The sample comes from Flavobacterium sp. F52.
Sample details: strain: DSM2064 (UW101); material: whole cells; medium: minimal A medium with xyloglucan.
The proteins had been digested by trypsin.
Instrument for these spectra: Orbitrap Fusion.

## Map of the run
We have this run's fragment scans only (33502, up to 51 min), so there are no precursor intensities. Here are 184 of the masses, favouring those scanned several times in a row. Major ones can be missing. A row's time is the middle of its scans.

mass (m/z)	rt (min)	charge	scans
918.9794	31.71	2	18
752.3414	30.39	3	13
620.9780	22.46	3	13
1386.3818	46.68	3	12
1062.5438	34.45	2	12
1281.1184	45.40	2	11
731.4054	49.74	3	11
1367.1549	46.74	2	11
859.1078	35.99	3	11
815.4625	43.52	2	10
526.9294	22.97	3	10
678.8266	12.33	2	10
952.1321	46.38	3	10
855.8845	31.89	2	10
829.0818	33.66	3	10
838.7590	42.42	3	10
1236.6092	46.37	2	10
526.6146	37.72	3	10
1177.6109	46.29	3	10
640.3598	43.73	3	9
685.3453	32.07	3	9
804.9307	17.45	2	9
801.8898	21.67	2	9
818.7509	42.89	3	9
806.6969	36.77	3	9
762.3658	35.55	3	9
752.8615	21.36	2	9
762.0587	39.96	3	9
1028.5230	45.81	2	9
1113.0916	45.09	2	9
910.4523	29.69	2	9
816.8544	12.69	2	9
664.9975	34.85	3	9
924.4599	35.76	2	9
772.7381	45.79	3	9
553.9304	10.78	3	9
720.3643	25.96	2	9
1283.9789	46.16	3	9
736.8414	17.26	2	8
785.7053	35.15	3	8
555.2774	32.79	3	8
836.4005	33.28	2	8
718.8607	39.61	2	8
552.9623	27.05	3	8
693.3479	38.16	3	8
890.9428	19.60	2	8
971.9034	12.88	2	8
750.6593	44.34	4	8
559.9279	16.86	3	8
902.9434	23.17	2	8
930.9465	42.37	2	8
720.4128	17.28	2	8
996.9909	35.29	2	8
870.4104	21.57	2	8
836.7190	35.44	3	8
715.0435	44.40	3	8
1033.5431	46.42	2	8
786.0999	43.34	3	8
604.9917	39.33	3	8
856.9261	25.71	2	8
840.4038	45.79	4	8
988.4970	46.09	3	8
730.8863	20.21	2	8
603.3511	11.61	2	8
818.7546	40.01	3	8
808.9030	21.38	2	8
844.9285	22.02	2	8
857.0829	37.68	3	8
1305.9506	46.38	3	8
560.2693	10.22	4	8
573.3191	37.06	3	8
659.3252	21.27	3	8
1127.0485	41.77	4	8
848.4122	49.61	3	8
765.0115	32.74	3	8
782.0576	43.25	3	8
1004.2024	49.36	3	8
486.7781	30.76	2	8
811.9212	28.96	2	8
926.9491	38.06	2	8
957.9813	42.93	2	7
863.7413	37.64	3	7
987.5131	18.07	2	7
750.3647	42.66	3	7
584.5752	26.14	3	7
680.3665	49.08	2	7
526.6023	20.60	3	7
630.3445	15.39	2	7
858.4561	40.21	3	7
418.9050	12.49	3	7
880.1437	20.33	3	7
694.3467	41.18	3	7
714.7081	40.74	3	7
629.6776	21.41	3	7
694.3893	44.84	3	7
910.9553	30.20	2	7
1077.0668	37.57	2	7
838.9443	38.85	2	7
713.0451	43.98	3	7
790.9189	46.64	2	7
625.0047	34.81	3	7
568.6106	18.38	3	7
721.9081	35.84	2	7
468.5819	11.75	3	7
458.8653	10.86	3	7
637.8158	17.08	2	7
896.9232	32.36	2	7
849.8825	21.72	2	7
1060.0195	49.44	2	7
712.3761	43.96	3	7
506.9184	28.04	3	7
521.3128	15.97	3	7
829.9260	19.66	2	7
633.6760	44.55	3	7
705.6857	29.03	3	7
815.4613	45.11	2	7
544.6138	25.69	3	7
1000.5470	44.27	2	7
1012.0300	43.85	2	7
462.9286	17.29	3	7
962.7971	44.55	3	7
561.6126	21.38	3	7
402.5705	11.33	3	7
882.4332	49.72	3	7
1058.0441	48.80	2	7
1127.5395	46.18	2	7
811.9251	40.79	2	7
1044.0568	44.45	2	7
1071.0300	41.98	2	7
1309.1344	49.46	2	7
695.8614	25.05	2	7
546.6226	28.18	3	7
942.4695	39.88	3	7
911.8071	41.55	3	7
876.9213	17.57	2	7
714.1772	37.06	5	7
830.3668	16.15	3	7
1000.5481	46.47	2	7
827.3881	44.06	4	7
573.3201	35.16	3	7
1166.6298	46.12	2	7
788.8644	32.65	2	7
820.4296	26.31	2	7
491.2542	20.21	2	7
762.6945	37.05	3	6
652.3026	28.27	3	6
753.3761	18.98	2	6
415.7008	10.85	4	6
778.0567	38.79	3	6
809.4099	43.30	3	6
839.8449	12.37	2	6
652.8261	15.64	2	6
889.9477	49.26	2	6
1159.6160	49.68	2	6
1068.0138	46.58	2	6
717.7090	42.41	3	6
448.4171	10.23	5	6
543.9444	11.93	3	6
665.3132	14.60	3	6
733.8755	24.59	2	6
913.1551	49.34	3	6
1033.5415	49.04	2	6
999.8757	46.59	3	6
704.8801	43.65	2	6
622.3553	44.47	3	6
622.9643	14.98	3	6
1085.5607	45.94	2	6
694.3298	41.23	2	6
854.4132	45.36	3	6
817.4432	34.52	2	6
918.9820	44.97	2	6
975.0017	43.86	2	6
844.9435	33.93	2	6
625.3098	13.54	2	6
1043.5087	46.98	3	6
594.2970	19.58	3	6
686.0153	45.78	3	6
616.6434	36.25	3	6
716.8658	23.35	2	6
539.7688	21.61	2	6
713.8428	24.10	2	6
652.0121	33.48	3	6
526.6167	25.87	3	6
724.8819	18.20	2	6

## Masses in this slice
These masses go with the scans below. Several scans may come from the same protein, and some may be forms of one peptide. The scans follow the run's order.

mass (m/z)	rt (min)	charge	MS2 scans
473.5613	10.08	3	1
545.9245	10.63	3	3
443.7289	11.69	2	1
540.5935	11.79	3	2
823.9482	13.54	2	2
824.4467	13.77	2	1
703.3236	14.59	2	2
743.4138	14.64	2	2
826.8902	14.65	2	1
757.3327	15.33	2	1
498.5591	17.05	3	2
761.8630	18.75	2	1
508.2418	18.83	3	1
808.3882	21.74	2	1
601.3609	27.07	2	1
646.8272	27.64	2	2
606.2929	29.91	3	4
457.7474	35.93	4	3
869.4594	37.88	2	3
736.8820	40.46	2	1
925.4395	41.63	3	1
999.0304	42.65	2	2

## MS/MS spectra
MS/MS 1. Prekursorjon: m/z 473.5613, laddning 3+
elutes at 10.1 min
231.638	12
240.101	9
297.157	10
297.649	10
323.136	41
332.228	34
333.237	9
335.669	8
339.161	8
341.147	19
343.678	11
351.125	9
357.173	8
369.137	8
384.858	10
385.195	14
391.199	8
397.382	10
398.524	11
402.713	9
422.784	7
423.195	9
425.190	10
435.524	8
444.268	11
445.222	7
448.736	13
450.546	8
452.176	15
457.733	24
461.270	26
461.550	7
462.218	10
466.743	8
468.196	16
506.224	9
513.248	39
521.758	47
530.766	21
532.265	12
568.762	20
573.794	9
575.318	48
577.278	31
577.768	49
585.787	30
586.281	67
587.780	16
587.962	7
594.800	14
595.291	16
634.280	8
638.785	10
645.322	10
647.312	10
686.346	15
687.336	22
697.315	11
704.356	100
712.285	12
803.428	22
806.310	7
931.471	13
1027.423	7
Possible identities:
1. ETQEQVENEGKK (confidence 99%)
From: Carboxyl-terminal processing protease (prc_2, A0AAC9GHC2, Flavobacterium anhuiense)
Fragment assignments: 332.228: y3 | 461.270: y4 | 575.318: y5 | 704.356: y6 | 803.428: y7 | 931.471: y8 | 530.766: y9²⁺ | 594.800: y10²⁺ | 645.322: y11²⁺ | 686.346: y6-H2O | 687.336: y6-NH3 | 343.678: y6-H2O²⁺ | 457.733: y8-NH3²⁺ | 521.758: y9-H2O²⁺ | 585.787: y10-H2O²⁺ | 586.281: y10-NH3²⁺ | 341.147: b3-H2O | 697.315: b6-H2O | 357.173: internal-EQV

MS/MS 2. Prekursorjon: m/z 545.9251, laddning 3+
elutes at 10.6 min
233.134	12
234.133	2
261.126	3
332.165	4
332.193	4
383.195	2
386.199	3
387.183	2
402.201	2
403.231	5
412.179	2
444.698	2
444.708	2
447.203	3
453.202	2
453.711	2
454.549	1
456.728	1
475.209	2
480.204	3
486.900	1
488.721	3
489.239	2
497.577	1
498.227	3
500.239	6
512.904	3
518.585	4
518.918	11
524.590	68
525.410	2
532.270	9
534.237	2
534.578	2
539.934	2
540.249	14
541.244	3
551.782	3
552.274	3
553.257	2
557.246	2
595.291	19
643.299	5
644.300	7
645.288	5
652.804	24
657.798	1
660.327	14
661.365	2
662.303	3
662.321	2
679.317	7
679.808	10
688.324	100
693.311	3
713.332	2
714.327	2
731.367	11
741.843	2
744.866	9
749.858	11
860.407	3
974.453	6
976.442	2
Possible identities:
1. M[Oxidation]IADSKNEAQEAGQK (confidence 99%)
From: ATP synthase subunit b (atpF, A0A444W1Z7, Flavobacterium anhuiense)
Fragment assignments: 332.193: y3 | 403.231: y4 | 532.270: y5 | 660.327: y6 | 731.367: y7 | 860.407: y8 | 974.453: y9 | 551.782: y10²⁺ | 595.291: y11²⁺ | 688.324: y13²⁺ | 744.866: y14²⁺ | 261.126: b2 | 332.165: b3 | 662.321: b6 | 453.202: b8²⁺ | 976.442: b9 | 488.721: b9²⁺ | 652.804: b12²⁺ | 386.199: y4-NH3 | 643.299: y6-NH3 | 679.317: y13-H2O²⁺ | 679.808: y13-NH3²⁺ | 383.195: b4-CH4SO | 644.300: b6-H2O | 645.288: b6-NH3 | 444.698: b8-NH3²⁺ | 480.204: b9-NH3²⁺ | 233.134: a2 | 524.590: prec-CH4SO³⁺ | 540.249: prec-NH3³⁺ | 387.183: internal-IADS | 402.201: internal-ADSK

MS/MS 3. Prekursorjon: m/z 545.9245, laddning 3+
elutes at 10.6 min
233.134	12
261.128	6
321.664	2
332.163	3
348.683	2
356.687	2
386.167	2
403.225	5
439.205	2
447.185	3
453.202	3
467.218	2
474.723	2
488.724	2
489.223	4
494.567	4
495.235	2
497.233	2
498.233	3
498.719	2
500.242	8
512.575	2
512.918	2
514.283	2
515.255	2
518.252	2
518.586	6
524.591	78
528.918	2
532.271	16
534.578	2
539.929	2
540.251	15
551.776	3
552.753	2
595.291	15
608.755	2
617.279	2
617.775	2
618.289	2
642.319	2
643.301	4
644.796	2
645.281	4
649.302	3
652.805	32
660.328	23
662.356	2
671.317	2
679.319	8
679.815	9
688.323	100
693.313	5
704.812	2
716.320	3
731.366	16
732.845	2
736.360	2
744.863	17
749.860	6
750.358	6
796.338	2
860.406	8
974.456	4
The same precursor as scan 2 and at about the same time. The peaks in common include scan 2's y6, y7, y8, y9, y10²⁺, y11²⁺, y13²⁺ and y14²⁺.
Possible identities:
1. M[Oxidation]IADSKNEAQEAGQK (confidence 99%)
From: ATP synthase subunit b (atpF, A0A444W1Z7, Flavobacterium anhuiense)
Fragment assignments: 403.225: y4 | 532.271: y5 | 660.328: y6 | 731.366: y7 | 860.406: y8 | 974.456: y9 | 551.776: y10²⁺ | 595.291: y11²⁺ | 688.323: y13²⁺ | 744.863: y14²⁺ | 261.128: b2 | 332.163: b3 | 447.185: b4 | 453.202: b8²⁺ | 488.724: b9²⁺ | 552.753: b10²⁺ | 617.279: b11²⁺ | 652.805: b12²⁺ | 515.255: y5-NH3 | 642.319: y6-H2O | 643.301: y6-NH3 | 321.664: y6-H2O²⁺ | 679.319: y13-H2O²⁺ | 679.815: y13-NH3²⁺ | 736.360: y14-NH3²⁺ | 645.281: b6-NH3 | 608.755: b11-NH3²⁺ | 233.134: a2 | 524.591: prec-CH4SO³⁺ | 539.929: prec-H2O³⁺ | 540.251: prec-NH3³⁺ | 386.167: internal-QEAG | 617.775: b11²⁺ 13C

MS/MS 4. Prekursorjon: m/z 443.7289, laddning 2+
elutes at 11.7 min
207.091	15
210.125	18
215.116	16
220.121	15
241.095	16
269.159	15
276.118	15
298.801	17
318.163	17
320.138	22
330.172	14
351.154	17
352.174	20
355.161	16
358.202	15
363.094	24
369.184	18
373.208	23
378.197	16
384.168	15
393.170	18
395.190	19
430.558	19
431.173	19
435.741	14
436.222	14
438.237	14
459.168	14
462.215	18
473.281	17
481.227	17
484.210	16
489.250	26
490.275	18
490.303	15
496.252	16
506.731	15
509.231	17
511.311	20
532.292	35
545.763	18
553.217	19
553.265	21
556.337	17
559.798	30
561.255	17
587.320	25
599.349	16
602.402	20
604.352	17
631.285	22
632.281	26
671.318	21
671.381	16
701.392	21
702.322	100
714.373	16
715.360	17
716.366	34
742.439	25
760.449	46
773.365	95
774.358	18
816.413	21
Possible identities:
1. IAAEEEPK (confidence 98%)
From: Arginine decarboxylase (speA, A0AAC9D535, Flavobacterium anhuiense)
Fragment assignments: 373.208: y3 | 631.285: y5 | 702.322: y6 | 773.365: y7

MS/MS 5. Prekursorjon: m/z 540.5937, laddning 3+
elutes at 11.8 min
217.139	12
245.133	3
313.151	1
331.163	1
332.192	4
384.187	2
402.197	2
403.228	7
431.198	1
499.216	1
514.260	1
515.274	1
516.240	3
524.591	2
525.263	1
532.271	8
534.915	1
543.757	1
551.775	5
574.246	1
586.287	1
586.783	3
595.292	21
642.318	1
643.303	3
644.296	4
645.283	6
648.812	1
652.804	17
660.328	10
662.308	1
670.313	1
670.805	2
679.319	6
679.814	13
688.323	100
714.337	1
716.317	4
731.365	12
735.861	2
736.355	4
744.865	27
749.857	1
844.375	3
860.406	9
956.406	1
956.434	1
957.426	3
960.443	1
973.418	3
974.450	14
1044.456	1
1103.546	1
Against scan 3, the neutral mass is about 15.99 Da lighter. The peaks in common include that scan's y6, y7, y8, y9, y10²⁺, y11²⁺, y13²⁺ and y14²⁺. Moved by the same mass: that scan's b2 to 245.133, b4 to 431.198.
Possible identities:
1. MIADSKNEAQEAGQK (confidence 99%)
From: ATP synthase subunit b (atpF, A0A444W1Z7, Flavobacterium anhuiense)
Fragment assignments: 332.192: y3 | 403.228: y4 | 532.271: y5 | 660.328: y6 | 731.365: y7 | 860.406: y8 | 974.450: y9 | 551.775: y10²⁺ | 595.292: y11²⁺ | 652.804: y12²⁺ | 688.323: y13²⁺ | 744.865: y14²⁺ | 245.133: b2 | 431.198: b4 | 960.443: b9 | 514.260: y5-H2O | 642.318: y6-H2O | 643.303: y6-NH3 | 714.337: y7-NH3 | 956.434: y9-H2O | 957.426: y9-NH3 | 586.287: y11-H2O²⁺ | 586.783: y11-NH3²⁺ | 644.296: y12-NH3²⁺ | 679.319: y13-H2O²⁺ | 679.814: y13-NH3²⁺ | 735.861: y14-H2O²⁺ | 736.355: y14-NH3²⁺ | 534.915: prec-NH3³⁺ | 313.151: internal-DSK-H2O | 331.163: internal-DSK | 402.197: internal-ADSK

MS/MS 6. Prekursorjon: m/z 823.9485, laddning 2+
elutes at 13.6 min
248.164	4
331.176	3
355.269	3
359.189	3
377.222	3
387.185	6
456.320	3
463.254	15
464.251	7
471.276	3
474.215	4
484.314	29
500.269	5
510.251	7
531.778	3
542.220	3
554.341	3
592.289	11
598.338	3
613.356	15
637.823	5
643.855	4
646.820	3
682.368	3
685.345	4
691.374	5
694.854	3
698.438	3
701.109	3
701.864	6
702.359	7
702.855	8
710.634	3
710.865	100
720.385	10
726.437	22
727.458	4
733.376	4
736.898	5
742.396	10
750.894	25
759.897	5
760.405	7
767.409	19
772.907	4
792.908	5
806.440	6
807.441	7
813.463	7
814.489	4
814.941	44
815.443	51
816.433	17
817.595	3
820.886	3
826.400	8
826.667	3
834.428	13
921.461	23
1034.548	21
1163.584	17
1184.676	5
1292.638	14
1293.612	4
Possible identities:
1. LLKEELSNKESQTK (confidence 99%)
From: ATP synthase subunit b (atpF, A0A444W1Z7, Flavobacterium anhuiense)
Fragment assignments: 248.164: y2 | 463.254: y4 | 592.289: y5 | 720.385: y6 | 834.428: y7 | 921.461: y8 | 1034.548: y9 | 1163.584: y10 | 1292.638: y11 | 646.820: y11²⁺ | 710.865: y12²⁺ | 767.409: y13²⁺ | 355.269: b3 | 484.314: b4 | 613.356: b5 | 726.437: b6 | 813.463: b7 | 750.894: b13²⁺ | 359.189: y3-NH3 | 816.433: y7-H2O | 637.823: y11-H2O²⁺ | 701.864: y12-H2O²⁺ | 702.359: y12-NH3²⁺ | 691.374: b12-H2O²⁺ | 742.396: b13-NH3²⁺ | 456.320: a4 | 698.438: a6 | 814.941: prec-H2O²⁺ | 815.443: prec-NH3²⁺ | 387.185: internal-KEE | 500.269: internal-LKEE | 702.855: y12-NH3²⁺ 13C

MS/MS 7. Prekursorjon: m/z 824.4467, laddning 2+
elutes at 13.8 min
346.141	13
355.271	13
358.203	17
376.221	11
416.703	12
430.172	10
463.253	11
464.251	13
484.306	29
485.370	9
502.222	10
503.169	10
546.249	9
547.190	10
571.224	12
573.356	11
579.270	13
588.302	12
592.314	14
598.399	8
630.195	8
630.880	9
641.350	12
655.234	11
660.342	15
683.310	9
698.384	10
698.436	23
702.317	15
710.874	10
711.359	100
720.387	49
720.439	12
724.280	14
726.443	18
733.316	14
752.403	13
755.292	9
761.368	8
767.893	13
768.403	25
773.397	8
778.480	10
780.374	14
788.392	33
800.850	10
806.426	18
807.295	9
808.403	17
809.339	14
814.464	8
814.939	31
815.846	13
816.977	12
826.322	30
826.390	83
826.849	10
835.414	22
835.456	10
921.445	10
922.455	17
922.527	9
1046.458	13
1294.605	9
Compared with scan 6, the neutral mass is about 1.00 Da heavier. Shared peaks include scan 6's b3, b4, b6, y4 and y6. Shifted by that mass, divided by the ion's charge: scan 6's y7 to 835.414, y8 to 922.455, y12²⁺ to 711.359, y13²⁺ to 767.893.
Possible identities:
1. LLKEELSN[Deamidated]KESQTK (confidence 95%)
From: ATP synthase subunit b (atpF, A0A444W1Z7, Flavobacterium anhuiense)
Fragment assignments: 376.221: y3 | 463.253: y4 | 720.387: y6 | 835.414: y7 | 922.455: y8 | 711.359: y12²⁺ | 767.893: y13²⁺ | 355.271: b3 | 484.306: b4 | 726.443: b6 | 358.203: y3-H2O

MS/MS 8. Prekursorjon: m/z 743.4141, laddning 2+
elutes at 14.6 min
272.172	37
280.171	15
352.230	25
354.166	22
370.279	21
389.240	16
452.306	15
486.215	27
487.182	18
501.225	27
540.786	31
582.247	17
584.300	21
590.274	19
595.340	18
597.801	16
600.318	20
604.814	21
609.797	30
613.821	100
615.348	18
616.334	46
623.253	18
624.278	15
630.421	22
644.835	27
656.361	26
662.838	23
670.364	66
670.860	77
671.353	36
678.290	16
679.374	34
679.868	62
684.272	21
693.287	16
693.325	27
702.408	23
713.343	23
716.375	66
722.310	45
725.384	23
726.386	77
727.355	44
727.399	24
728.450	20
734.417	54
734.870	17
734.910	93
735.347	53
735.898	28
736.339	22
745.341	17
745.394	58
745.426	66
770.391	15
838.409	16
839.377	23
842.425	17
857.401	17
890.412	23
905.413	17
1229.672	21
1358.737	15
Possible identities:
1. KQIQENDKLELK (confidence 99%)
From: Arginine decarboxylase (speA, A0AAC9D535, Flavobacterium anhuiense)
Fragment assignments: 389.240: y3 | 630.421: y5 | 1229.672: y10 | 615.348: y10²⁺ | 679.374: y11²⁺ | 613.821: b10²⁺ | 670.364: b11²⁺ | 670.860: y11-NH3²⁺ | 352.230: b3-H2O | 838.409: b7-H2O | 839.377: b7-NH3 | 540.786: b9-NH3²⁺ | 604.814: b10-H2O²⁺ | 734.417: prec-H2O²⁺ | 734.910: prec-NH3²⁺ | 487.182: internal-QEND

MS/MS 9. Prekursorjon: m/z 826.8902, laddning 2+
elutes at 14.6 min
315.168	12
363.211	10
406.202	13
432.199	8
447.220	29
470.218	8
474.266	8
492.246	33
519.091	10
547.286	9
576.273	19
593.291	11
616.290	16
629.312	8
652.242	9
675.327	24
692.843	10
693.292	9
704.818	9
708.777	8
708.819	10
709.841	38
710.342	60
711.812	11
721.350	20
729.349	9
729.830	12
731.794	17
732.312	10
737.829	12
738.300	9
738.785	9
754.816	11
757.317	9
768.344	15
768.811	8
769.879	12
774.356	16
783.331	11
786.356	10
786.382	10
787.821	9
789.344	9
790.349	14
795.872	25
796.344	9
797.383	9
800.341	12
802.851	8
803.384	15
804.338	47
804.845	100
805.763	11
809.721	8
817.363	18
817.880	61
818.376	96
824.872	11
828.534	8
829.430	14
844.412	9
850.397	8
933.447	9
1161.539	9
Possible identities:
1. SFKETQEQVENEGK (confidence 99%)
From: Carboxyl-terminal processing protease (prc_2, A0AAC9GHC2, Flavobacterium anhuiense)
Fragment assignments: 447.220: y4 | 675.327: y6 | 803.384: y7 | 1161.539: y10 | 709.841: y12²⁺ | 492.246: b4 | 593.291: b5 | 721.350: b6 | 850.397: b7 | 315.168: y3-H2O | 786.356: y7-NH3 | 817.880: prec-H2O²⁺ | 818.376: prec-NH3²⁺ | 710.342: y12²⁺ 13C

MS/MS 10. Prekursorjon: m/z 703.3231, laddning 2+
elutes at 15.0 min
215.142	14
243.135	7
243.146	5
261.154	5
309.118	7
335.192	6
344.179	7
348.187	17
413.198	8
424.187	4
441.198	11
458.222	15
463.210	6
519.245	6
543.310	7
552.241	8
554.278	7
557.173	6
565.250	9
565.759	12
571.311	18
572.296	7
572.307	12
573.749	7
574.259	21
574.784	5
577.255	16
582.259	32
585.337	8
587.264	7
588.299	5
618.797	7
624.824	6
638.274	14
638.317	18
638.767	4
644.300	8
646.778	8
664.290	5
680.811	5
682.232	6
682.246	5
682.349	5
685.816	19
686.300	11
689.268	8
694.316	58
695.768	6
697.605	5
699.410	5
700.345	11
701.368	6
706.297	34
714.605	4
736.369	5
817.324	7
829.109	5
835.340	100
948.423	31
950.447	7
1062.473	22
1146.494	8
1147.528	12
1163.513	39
Possible identities:
1. IETNLEENDSNK (confidence 99%)
Fragment assignments: 261.154: y2 | 348.187: y3 | 463.210: y4 | 577.255: y5 | 706.297: y6 | 835.340: y7 | 948.423: y8 | 1062.473: y9 | 1163.513: y10 | 582.259: y10²⁺ | 646.778: y11²⁺ | 243.135: b2 | 344.179: b3 | 458.222: b4 | 571.311: b5 | 700.345: b6 | 243.146: y2-H2O | 689.268: y6-NH3 | 817.324: y7-H2O | 1146.494: y10-NH3 | 573.749: y10-NH3²⁺ | 638.274: y11-NH3²⁺ | 441.198: b4-NH3 | 554.278: b5-NH3 | 215.142: a2 | 543.310: a5 | 694.316: prec-H2O²⁺

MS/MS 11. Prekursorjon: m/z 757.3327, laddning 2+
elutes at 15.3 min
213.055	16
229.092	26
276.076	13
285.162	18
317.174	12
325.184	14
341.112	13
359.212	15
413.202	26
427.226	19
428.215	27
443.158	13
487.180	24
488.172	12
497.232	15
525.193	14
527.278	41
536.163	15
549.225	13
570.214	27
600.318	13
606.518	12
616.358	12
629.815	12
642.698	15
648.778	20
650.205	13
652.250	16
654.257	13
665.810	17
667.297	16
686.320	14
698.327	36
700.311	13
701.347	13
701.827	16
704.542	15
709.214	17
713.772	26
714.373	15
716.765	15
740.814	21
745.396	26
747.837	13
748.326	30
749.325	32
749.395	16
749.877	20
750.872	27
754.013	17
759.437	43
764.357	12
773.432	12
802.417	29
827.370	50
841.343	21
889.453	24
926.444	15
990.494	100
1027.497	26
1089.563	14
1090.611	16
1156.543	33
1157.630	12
Possible identities:
1. NNEETVEGTYETK (confidence 99%)
Fragment assignments: 698.327: y6 | 827.370: y7 | 926.444: y8 | 1027.497: y9 | 1156.543: y10 | 700.311: y12²⁺ | 229.092: b2 | 487.180: b4 | 341.112: b3-NH3 | 570.214: b5-H2O | 748.326: prec-H2O²⁺

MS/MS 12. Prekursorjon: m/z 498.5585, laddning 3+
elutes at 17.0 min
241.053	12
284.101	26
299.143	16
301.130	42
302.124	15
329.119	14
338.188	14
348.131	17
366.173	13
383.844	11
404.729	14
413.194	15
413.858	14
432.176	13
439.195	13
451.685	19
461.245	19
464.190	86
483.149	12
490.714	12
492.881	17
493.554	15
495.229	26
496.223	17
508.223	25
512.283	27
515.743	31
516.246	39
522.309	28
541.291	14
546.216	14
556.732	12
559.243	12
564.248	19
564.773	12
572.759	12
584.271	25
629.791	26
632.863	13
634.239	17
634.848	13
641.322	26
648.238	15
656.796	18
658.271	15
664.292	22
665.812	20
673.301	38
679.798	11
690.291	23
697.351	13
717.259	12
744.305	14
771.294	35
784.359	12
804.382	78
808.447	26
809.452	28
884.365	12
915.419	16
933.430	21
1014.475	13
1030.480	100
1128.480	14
Possible identities:
1. YYHPEYEDHLK (confidence 99%)
Fragment assignments: 512.283: y4 | 641.322: y5 | 804.382: y6 | 933.430: y7 | 1030.480: y8 | 515.743: y8²⁺ | 584.271: y9²⁺ | 665.812: y10²⁺ | 464.190: b3 | 690.291: b5 | 915.419: y7-H2O | 656.796: y10-H2O²⁺ | 299.143: a2 | 492.881: prec-NH3³⁺ | 366.173: internal-DHL | 771.294: internal-PEYEDH | 516.246: y8²⁺ 13C

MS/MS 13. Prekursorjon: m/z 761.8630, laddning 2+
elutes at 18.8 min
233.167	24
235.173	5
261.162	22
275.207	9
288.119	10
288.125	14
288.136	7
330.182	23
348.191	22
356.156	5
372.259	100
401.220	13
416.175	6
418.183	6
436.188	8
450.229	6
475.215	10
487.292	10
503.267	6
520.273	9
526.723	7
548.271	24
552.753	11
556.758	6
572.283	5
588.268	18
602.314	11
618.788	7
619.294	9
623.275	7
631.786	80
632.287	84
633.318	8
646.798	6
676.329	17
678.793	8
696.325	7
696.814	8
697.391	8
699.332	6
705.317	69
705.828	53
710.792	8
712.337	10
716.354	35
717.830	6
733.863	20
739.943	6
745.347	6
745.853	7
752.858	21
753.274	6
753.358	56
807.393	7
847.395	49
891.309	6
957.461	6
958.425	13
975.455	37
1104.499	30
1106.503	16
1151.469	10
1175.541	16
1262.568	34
Possible identities:
1. LFSAEQMNDDPKK (confidence 99%)
Fragment assignments: 275.207: y2 | 372.259: y3 | 602.314: y5 | 716.354: y6 | 847.395: y7 | 975.455: y8 | 1104.499: y9 | 552.753: y9²⁺ | 1175.541: y10 | 588.268: y10²⁺ | 1262.568: y11 | 631.786: y11²⁺ | 705.317: y12²⁺ | 261.162: b2 | 348.191: b3 | 548.271: b5 | 676.329: b6 | 1151.469: b10 | 699.332: y6-NH3 | 958.425: y8-NH3 | 623.275: y11-NH3²⁺ | 696.814: y12-NH3²⁺ | 330.182: b3-H2O | 401.220: b4-H2O | 233.167: a2 | 520.273: a5 | 752.858: prec-H2O²⁺ | 288.119: internal-SAE | 416.175: internal-SAEQ | 632.287: y11²⁺ 13C

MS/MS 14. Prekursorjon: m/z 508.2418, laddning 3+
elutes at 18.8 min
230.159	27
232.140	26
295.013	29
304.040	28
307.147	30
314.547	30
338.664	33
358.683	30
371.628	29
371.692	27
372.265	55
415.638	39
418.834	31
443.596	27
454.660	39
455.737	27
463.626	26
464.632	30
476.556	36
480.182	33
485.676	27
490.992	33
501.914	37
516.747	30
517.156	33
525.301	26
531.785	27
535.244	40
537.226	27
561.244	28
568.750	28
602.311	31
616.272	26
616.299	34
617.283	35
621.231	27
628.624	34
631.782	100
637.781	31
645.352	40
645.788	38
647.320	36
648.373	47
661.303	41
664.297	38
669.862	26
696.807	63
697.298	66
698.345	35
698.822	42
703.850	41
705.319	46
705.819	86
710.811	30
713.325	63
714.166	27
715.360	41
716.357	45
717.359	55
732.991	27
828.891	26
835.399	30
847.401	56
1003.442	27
Same neutral mass as scan 13, at another charge and at about the same time. The peaks in common include scan 13's y3, y5, y6, y7, y11²⁺ and y12²⁺.
Possible identities:
1. LFSAEQMNDDPKK (confidence 99%)
Fragment assignments: 372.265: y3 | 602.311: y5 | 716.357: y6 | 358.683: y6²⁺ | 847.401: y7 | 631.782: y11²⁺ | 705.319: y12²⁺ | 698.345: y6-H2O | 696.807: y12-NH3²⁺

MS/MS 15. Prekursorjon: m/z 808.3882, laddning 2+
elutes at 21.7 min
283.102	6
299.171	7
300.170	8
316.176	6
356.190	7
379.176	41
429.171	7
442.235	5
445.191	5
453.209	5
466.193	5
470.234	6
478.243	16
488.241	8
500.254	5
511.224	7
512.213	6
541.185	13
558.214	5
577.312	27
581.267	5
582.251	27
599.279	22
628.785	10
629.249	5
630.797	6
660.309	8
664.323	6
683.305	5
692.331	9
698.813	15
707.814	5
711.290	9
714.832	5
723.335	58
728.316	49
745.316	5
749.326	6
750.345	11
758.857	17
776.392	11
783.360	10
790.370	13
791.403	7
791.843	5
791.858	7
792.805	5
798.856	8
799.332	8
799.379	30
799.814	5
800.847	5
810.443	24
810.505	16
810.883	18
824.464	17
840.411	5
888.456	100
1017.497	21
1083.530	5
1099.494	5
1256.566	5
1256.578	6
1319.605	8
Possible identities:
1. VAQGNEEPVDVVGM[Oxidation]R (confidence 99%)
From: Carboxyl-terminal processing protease (prc_2, A0AAC9GHC2, Flavobacterium anhuiense)
Fragment assignments: 379.176: y3 | 478.243: y4 | 577.312: y5 | 692.331: y6 | 791.403: y7 | 888.456: y8 | 1017.497: y9 | 630.797: y11²⁺ | 723.335: y13²⁺ | 758.857: y14²⁺ | 299.171: b3 | 356.190: b4 | 470.234: b5 | 599.279: b6 | 728.316: b7 | 824.464: y8-CH4SO | 500.254: y9-H2O²⁺ | 714.832: y13-NH3²⁺ | 750.345: y14-NH3²⁺ | 453.209: b5-NH3 | 581.267: b6-H2O | 582.251: b6-NH3 | 711.290: b7-NH3 | 776.392: prec-CH4SO²⁺ | 799.379: prec-H2O²⁺ | 429.171: internal-QGNE

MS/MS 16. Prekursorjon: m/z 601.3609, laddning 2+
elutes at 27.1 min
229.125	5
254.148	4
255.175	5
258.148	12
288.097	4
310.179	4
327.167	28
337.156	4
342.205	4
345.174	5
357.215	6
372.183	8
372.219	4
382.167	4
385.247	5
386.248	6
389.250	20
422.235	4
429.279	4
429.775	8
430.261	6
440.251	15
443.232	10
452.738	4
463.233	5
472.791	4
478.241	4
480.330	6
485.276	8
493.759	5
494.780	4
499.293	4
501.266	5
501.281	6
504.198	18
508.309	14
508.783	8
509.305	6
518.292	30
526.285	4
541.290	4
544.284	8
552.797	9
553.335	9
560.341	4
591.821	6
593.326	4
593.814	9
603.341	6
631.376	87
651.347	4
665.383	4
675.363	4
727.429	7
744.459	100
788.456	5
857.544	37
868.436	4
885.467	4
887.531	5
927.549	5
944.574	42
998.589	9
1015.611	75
Possible identities:
1. SVASILLENKK (confidence 99%)
From: 4-hydroxy-tetrahydrodipicolinate reductase (dapB_2, A0A1G5GMQ0, Flavobacterium anhuiense)
Fragment assignments: 389.250: y3 | 518.292: y4 | 631.376: y5 | 744.459: y6 | 857.544: y7 | 429.279: y7²⁺ | 944.574: y8 | 472.791: y8²⁺ | 1015.611: y9 | 508.309: y9²⁺ | 345.174: b4 | 372.219: y3-NH3 | 501.266: y4-NH3 | 727.429: y6-NH3 | 927.549: y8-NH3 | 998.589: y9-NH3 | 327.167: b4-H2O | 440.251: b5-H2O | 553.335: b6-H2O

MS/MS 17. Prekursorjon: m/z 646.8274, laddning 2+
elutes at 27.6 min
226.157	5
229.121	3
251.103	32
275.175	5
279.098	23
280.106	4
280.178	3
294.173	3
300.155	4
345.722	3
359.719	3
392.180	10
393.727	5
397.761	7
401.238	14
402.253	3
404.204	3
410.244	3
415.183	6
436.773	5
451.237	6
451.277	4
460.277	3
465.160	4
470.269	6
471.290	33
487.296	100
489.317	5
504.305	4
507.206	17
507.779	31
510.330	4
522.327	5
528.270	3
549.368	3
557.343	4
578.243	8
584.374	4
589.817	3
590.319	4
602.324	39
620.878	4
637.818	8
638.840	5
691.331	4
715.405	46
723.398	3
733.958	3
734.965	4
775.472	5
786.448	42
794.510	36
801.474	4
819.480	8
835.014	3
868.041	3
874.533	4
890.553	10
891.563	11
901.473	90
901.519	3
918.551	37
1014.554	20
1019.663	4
Possible identities:
1. DYIDALDPSKR (confidence 99%)
From: Carboxyl-terminal processing protease (prc_2, A0AAC9GHC2, Flavobacterium anhuiense)
Fragment assignments: 487.296: y4 | 602.324: y5 | 715.405: y6 | 786.448: y7 | 393.727: y7²⁺ | 901.473: y8 | 451.237: y8²⁺ | 1014.554: y9 | 507.779: y9²⁺ | 279.098: b2 | 392.180: b3 | 507.206: b4 | 578.243: b5 | 691.331: b6 | 470.269: y4-NH3 | 251.103: a2 | 637.818: prec-H2O²⁺ | 300.155: internal-IDA | 415.183: internal-DALD
Further peaks fit a co-eluting peptide: LRPHTLTVPKPLIPVAGK, charge 3, m/z 646.41; its peaks: 471.290: y5 | 504.305: b4 | 584.374: y6 | 794.510: y8 | 819.480: b7 | 918.551: b8 | 1019.663: y10

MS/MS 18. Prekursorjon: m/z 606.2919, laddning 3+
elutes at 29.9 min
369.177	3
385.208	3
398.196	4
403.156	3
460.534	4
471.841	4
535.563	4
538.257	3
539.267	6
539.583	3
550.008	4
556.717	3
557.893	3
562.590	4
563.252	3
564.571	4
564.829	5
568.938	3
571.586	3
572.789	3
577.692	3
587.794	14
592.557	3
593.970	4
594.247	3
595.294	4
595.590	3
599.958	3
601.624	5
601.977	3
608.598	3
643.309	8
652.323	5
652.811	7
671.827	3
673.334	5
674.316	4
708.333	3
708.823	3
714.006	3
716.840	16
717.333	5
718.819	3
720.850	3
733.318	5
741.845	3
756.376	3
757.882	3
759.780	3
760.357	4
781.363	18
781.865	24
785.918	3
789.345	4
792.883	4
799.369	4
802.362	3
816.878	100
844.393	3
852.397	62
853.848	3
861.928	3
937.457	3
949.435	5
Possible identities:
1. IAAEEEPKFEFYTSR (confidence 99%)
From: Arginine decarboxylase (speA, A0AAC9D535, Flavobacterium anhuiense)
Fragment assignments: 673.334: y5 | 802.362: y6 | 949.435: y7 | 539.267: y8²⁺ | 587.794: y9²⁺ | 652.323: y10²⁺ | 716.840: y11²⁺ | 781.363: y12²⁺ | 816.878: y13²⁺ | 852.397: y14²⁺ | 385.208: b4 | 572.789: b10²⁺ | 643.309: y10-H2O²⁺ | 708.333: y11-NH3²⁺ | 781.865: y12²⁺ 13C

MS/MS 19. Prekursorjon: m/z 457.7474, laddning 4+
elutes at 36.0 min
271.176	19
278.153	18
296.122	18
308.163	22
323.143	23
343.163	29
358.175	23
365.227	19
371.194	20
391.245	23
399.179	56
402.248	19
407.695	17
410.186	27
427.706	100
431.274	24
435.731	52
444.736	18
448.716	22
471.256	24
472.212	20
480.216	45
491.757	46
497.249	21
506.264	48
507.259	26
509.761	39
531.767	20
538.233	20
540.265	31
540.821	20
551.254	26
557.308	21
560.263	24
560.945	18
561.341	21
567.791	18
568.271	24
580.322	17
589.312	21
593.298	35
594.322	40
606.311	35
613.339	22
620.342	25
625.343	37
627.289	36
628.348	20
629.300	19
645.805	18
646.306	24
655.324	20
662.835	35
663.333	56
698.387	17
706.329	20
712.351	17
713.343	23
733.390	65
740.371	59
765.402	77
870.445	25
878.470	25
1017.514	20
Possible identities:
1. LNKDNLLFHNIDLMK (confidence 99%)
From: Arginine decarboxylase (speA, A0AAC9D535, Flavobacterium anhuiense)
Fragment assignments: 278.153: y2 | 391.245: y3 | 506.264: y4 | 733.390: y6 | 870.445: y7 | 435.731: y7²⁺ | 1017.514: y8 | 471.256: b4 | 698.387: b6 | 613.339: y10-H2O²⁺ | 568.271: b5-NH3

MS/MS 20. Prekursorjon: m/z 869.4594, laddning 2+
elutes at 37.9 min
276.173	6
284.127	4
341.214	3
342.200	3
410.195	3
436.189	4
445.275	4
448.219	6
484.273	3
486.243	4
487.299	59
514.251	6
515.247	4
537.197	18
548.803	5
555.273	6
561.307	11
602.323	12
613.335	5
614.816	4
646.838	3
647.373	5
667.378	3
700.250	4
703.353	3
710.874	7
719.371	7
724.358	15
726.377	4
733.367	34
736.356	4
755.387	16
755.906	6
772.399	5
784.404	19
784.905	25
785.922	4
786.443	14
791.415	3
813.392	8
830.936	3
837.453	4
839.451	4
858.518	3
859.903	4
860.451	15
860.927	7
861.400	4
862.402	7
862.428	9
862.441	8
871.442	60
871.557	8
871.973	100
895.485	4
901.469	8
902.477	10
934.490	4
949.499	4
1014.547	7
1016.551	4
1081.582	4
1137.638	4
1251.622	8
Relative to scan 17, this peptide measures about 445.26 Da heavier. The peaks in common include scan 17's y4, y5, y7, y8 and y9. Shifted by that mass: that scan's b2 to 724.358 (b6 here), b3 to 837.453 (b7 here).
Possible identities:
1. GIFKDYIDALDPSKR (confidence 99%)
From: Carboxyl-terminal processing protease (prc_2, A0AAC9GHC2, Flavobacterium anhuiense)
Fragment assignments: 487.299: y4 | 602.323: y5 | 786.443: y7 | 901.469: y8 | 1014.547: y9 | 646.838: y11²⁺ | 710.874: y12²⁺ | 784.404: y13²⁺ | 561.307: b5 | 724.358: b6 | 837.453: b7 | 1251.622: b11 | 860.451: prec-H2O²⁺ | 784.905: y13²⁺ 13C

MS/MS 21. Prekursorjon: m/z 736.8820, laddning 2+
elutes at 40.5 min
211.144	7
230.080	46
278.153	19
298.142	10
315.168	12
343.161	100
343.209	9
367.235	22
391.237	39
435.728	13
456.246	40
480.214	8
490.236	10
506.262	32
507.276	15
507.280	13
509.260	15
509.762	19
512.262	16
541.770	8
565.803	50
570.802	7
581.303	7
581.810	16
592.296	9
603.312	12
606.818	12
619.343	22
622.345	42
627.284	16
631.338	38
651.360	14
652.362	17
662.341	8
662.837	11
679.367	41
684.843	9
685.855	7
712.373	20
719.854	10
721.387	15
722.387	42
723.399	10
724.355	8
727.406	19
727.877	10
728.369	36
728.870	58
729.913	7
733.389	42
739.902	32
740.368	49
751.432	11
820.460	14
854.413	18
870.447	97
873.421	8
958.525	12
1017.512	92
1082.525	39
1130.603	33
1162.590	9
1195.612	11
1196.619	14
Against scan 19, the neutral mass is about 355.21 Da lighter. The peaks in common include scan 19's y2, y3, y4, y6, y7, y7²⁺ and y8.
Possible identities:
1. DNLLFHNIDLMK (confidence 99%)
From: Arginine decarboxylase (speA, A0AAC9D535, Flavobacterium anhuiense)
Fragment assignments: 278.153: y2 | 391.237: y3 | 506.262: y4 | 619.343: y5 | 733.389: y6 | 870.447: y7 | 435.728: y7²⁺ | 1017.512: y8 | 509.260: y8²⁺ | 1130.603: y9 | 565.803: y9²⁺ | 622.345: y10²⁺ | 679.367: y11²⁺ | 230.080: b2 | 343.161: b3 | 456.246: b4 | 603.312: b5 | 740.368: b6 | 854.413: b7 | 1082.525: b9 | 541.770: b9²⁺ | 1195.612: b10 | 315.168: a3 | 712.373: a6 | 727.877: prec-H2O²⁺ | 728.369: prec-NH3²⁺ | 512.262: internal-LFHN | 728.870: prec-NH3²⁺ 13C | 1196.619: b10 13C

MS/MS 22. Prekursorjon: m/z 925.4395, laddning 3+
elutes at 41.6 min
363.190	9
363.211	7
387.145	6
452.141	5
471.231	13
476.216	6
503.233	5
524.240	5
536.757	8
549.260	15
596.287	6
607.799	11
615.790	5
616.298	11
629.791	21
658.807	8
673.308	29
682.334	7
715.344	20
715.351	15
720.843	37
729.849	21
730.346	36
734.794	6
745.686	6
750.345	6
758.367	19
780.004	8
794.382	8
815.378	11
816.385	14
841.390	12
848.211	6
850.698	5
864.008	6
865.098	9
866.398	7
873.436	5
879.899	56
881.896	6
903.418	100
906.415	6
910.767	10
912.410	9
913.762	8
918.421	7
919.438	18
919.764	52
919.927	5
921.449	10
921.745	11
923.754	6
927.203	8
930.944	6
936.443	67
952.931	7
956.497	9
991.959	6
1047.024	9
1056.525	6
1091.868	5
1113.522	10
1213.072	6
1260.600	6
Possible identities:
1. DRNHASIFMWSIGNEIPEQWSEK (confidence 99%)
Fragment assignments: 363.190: y3 | 549.260: y4 | 903.418: y7 | 658.807: y11²⁺ | 715.351: y12²⁺ | 794.382: b7 | 471.231: b8²⁺ | 536.757: b9²⁺ | 629.791: b10²⁺ | 673.308: b11²⁺ | 729.849: b12²⁺ | 758.367: b13²⁺ | 815.378: b14²⁺ | 879.899: b15²⁺ | 936.443: b16²⁺ | 1113.522: b19²⁺ | 750.345: y13-NH3²⁺ | 720.843: b12-H2O²⁺ | 919.438: prec-H2O³⁺ | 919.764: prec-NH3³⁺ | 730.346: b12²⁺ 13C

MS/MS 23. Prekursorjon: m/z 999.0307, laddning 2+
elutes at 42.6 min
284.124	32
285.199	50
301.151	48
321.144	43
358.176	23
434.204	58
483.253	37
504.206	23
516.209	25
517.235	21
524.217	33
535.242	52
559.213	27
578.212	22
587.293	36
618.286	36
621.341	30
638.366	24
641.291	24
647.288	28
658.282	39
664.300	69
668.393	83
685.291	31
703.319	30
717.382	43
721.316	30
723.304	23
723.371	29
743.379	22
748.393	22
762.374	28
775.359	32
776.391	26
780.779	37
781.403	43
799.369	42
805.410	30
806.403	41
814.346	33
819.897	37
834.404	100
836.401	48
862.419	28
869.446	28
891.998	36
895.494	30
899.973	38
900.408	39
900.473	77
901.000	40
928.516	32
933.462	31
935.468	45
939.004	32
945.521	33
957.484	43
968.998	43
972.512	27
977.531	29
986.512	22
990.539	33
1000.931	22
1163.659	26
Possible identities:
1. AQFSTEGIVGLLDKYDIK (confidence 90%)
From: Pentapeptide repeat-containing protein (SAMN02927916_1440, A0ABY0LHZ7, Flavobacterium anhuiense)
Fragment assignments: 781.403: y6 | 1163.659: y10 | 434.204: b4 | 535.242: b5 | 664.300: b6 | 721.316: b7 | 834.404: b8 | 933.462: b9 | 869.446: b16²⁺ | 517.235: b5-H2O | 703.319: b7-H2O | 806.403: a8 | 990.539: prec-NH3²⁺

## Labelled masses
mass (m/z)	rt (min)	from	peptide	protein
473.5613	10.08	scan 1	ETQEQVENEGKK	Carboxyl-terminal processing protease (A0AAC9GHC2)
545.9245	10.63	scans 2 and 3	M[Oxidation]IADSKNEAQEAGQK	atpF
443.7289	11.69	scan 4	IAAEEEPK	speA
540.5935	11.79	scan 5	MIADSKNEAQEAGQK	atpF
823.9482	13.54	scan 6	LLKEELSNKESQTK	atpF
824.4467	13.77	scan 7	LLKEELSN[Deamidated]KESQTK	atpF
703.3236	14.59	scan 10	IETNLEENDSNK	-
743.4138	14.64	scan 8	KQIQENDKLELK	speA
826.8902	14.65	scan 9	SFKETQEQVENEGK	Carboxyl-terminal processing protease (A0AAC9GHC2)
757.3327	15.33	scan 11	NNEETVEGTYETK	-
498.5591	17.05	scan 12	YYHPEYEDHLK	-
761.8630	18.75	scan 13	LFSAEQMNDDPKK	-
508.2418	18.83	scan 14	LFSAEQMNDDPKK	-
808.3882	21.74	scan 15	VAQGNEEPVDVVGM[Oxidation]R	Carboxyl-terminal processing protease (A0AAC9GHC2)
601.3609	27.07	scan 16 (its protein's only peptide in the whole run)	SVASILLENKK	4-hydroxy-tetrahydrodipicolinate reductase (A0A1G5GMQ0) (rests on one peptide)
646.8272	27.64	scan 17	DYIDALDPSKR	Carboxyl-terminal processing protease (A0AAC9GHC2)
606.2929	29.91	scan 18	IAAEEEPKFEFYTSR	speA
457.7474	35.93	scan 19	LNKDNLLFHNIDLMK	speA
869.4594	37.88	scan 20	GIFKDYIDALDPSKR	Carboxyl-terminal processing protease (A0AAC9GHC2)
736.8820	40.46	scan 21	DNLLFHNIDLMK	speA
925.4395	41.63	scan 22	DRNHASIFMWSIGNEIPEQWSEK	-
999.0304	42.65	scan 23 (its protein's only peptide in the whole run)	AQFSTEGIVGLLDKYDIK	Pentapeptide repeat-containing protein (A0ABY0LHZ7) (rests on one peptide)

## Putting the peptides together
- Scans 1, 9, 15, 17 and 20: 5 peptides of Carboxyl-terminal processing protease (prc_2, A0AAC9GHC2, Flavobacterium anhuiense). These scans cover residues 71-85, 307-321 and 635-649 of its 727 residues.
- Scans 2, 3, 5, 6 and 7: 2 peptides of ATP synthase subunit b (atpF, A0A444W1Z7, Flavobacterium anhuiense). These scans cover residues 92-106 and 141-154 of its 166 residues.
- Scans 4, 8, 18, 19 and 21: 5 peptides of Arginine decarboxylase (speA, A0AAC9D535, Flavobacterium anhuiense). These scans cover residues 22-36, 180-194 and 208-219 of its 467 residues.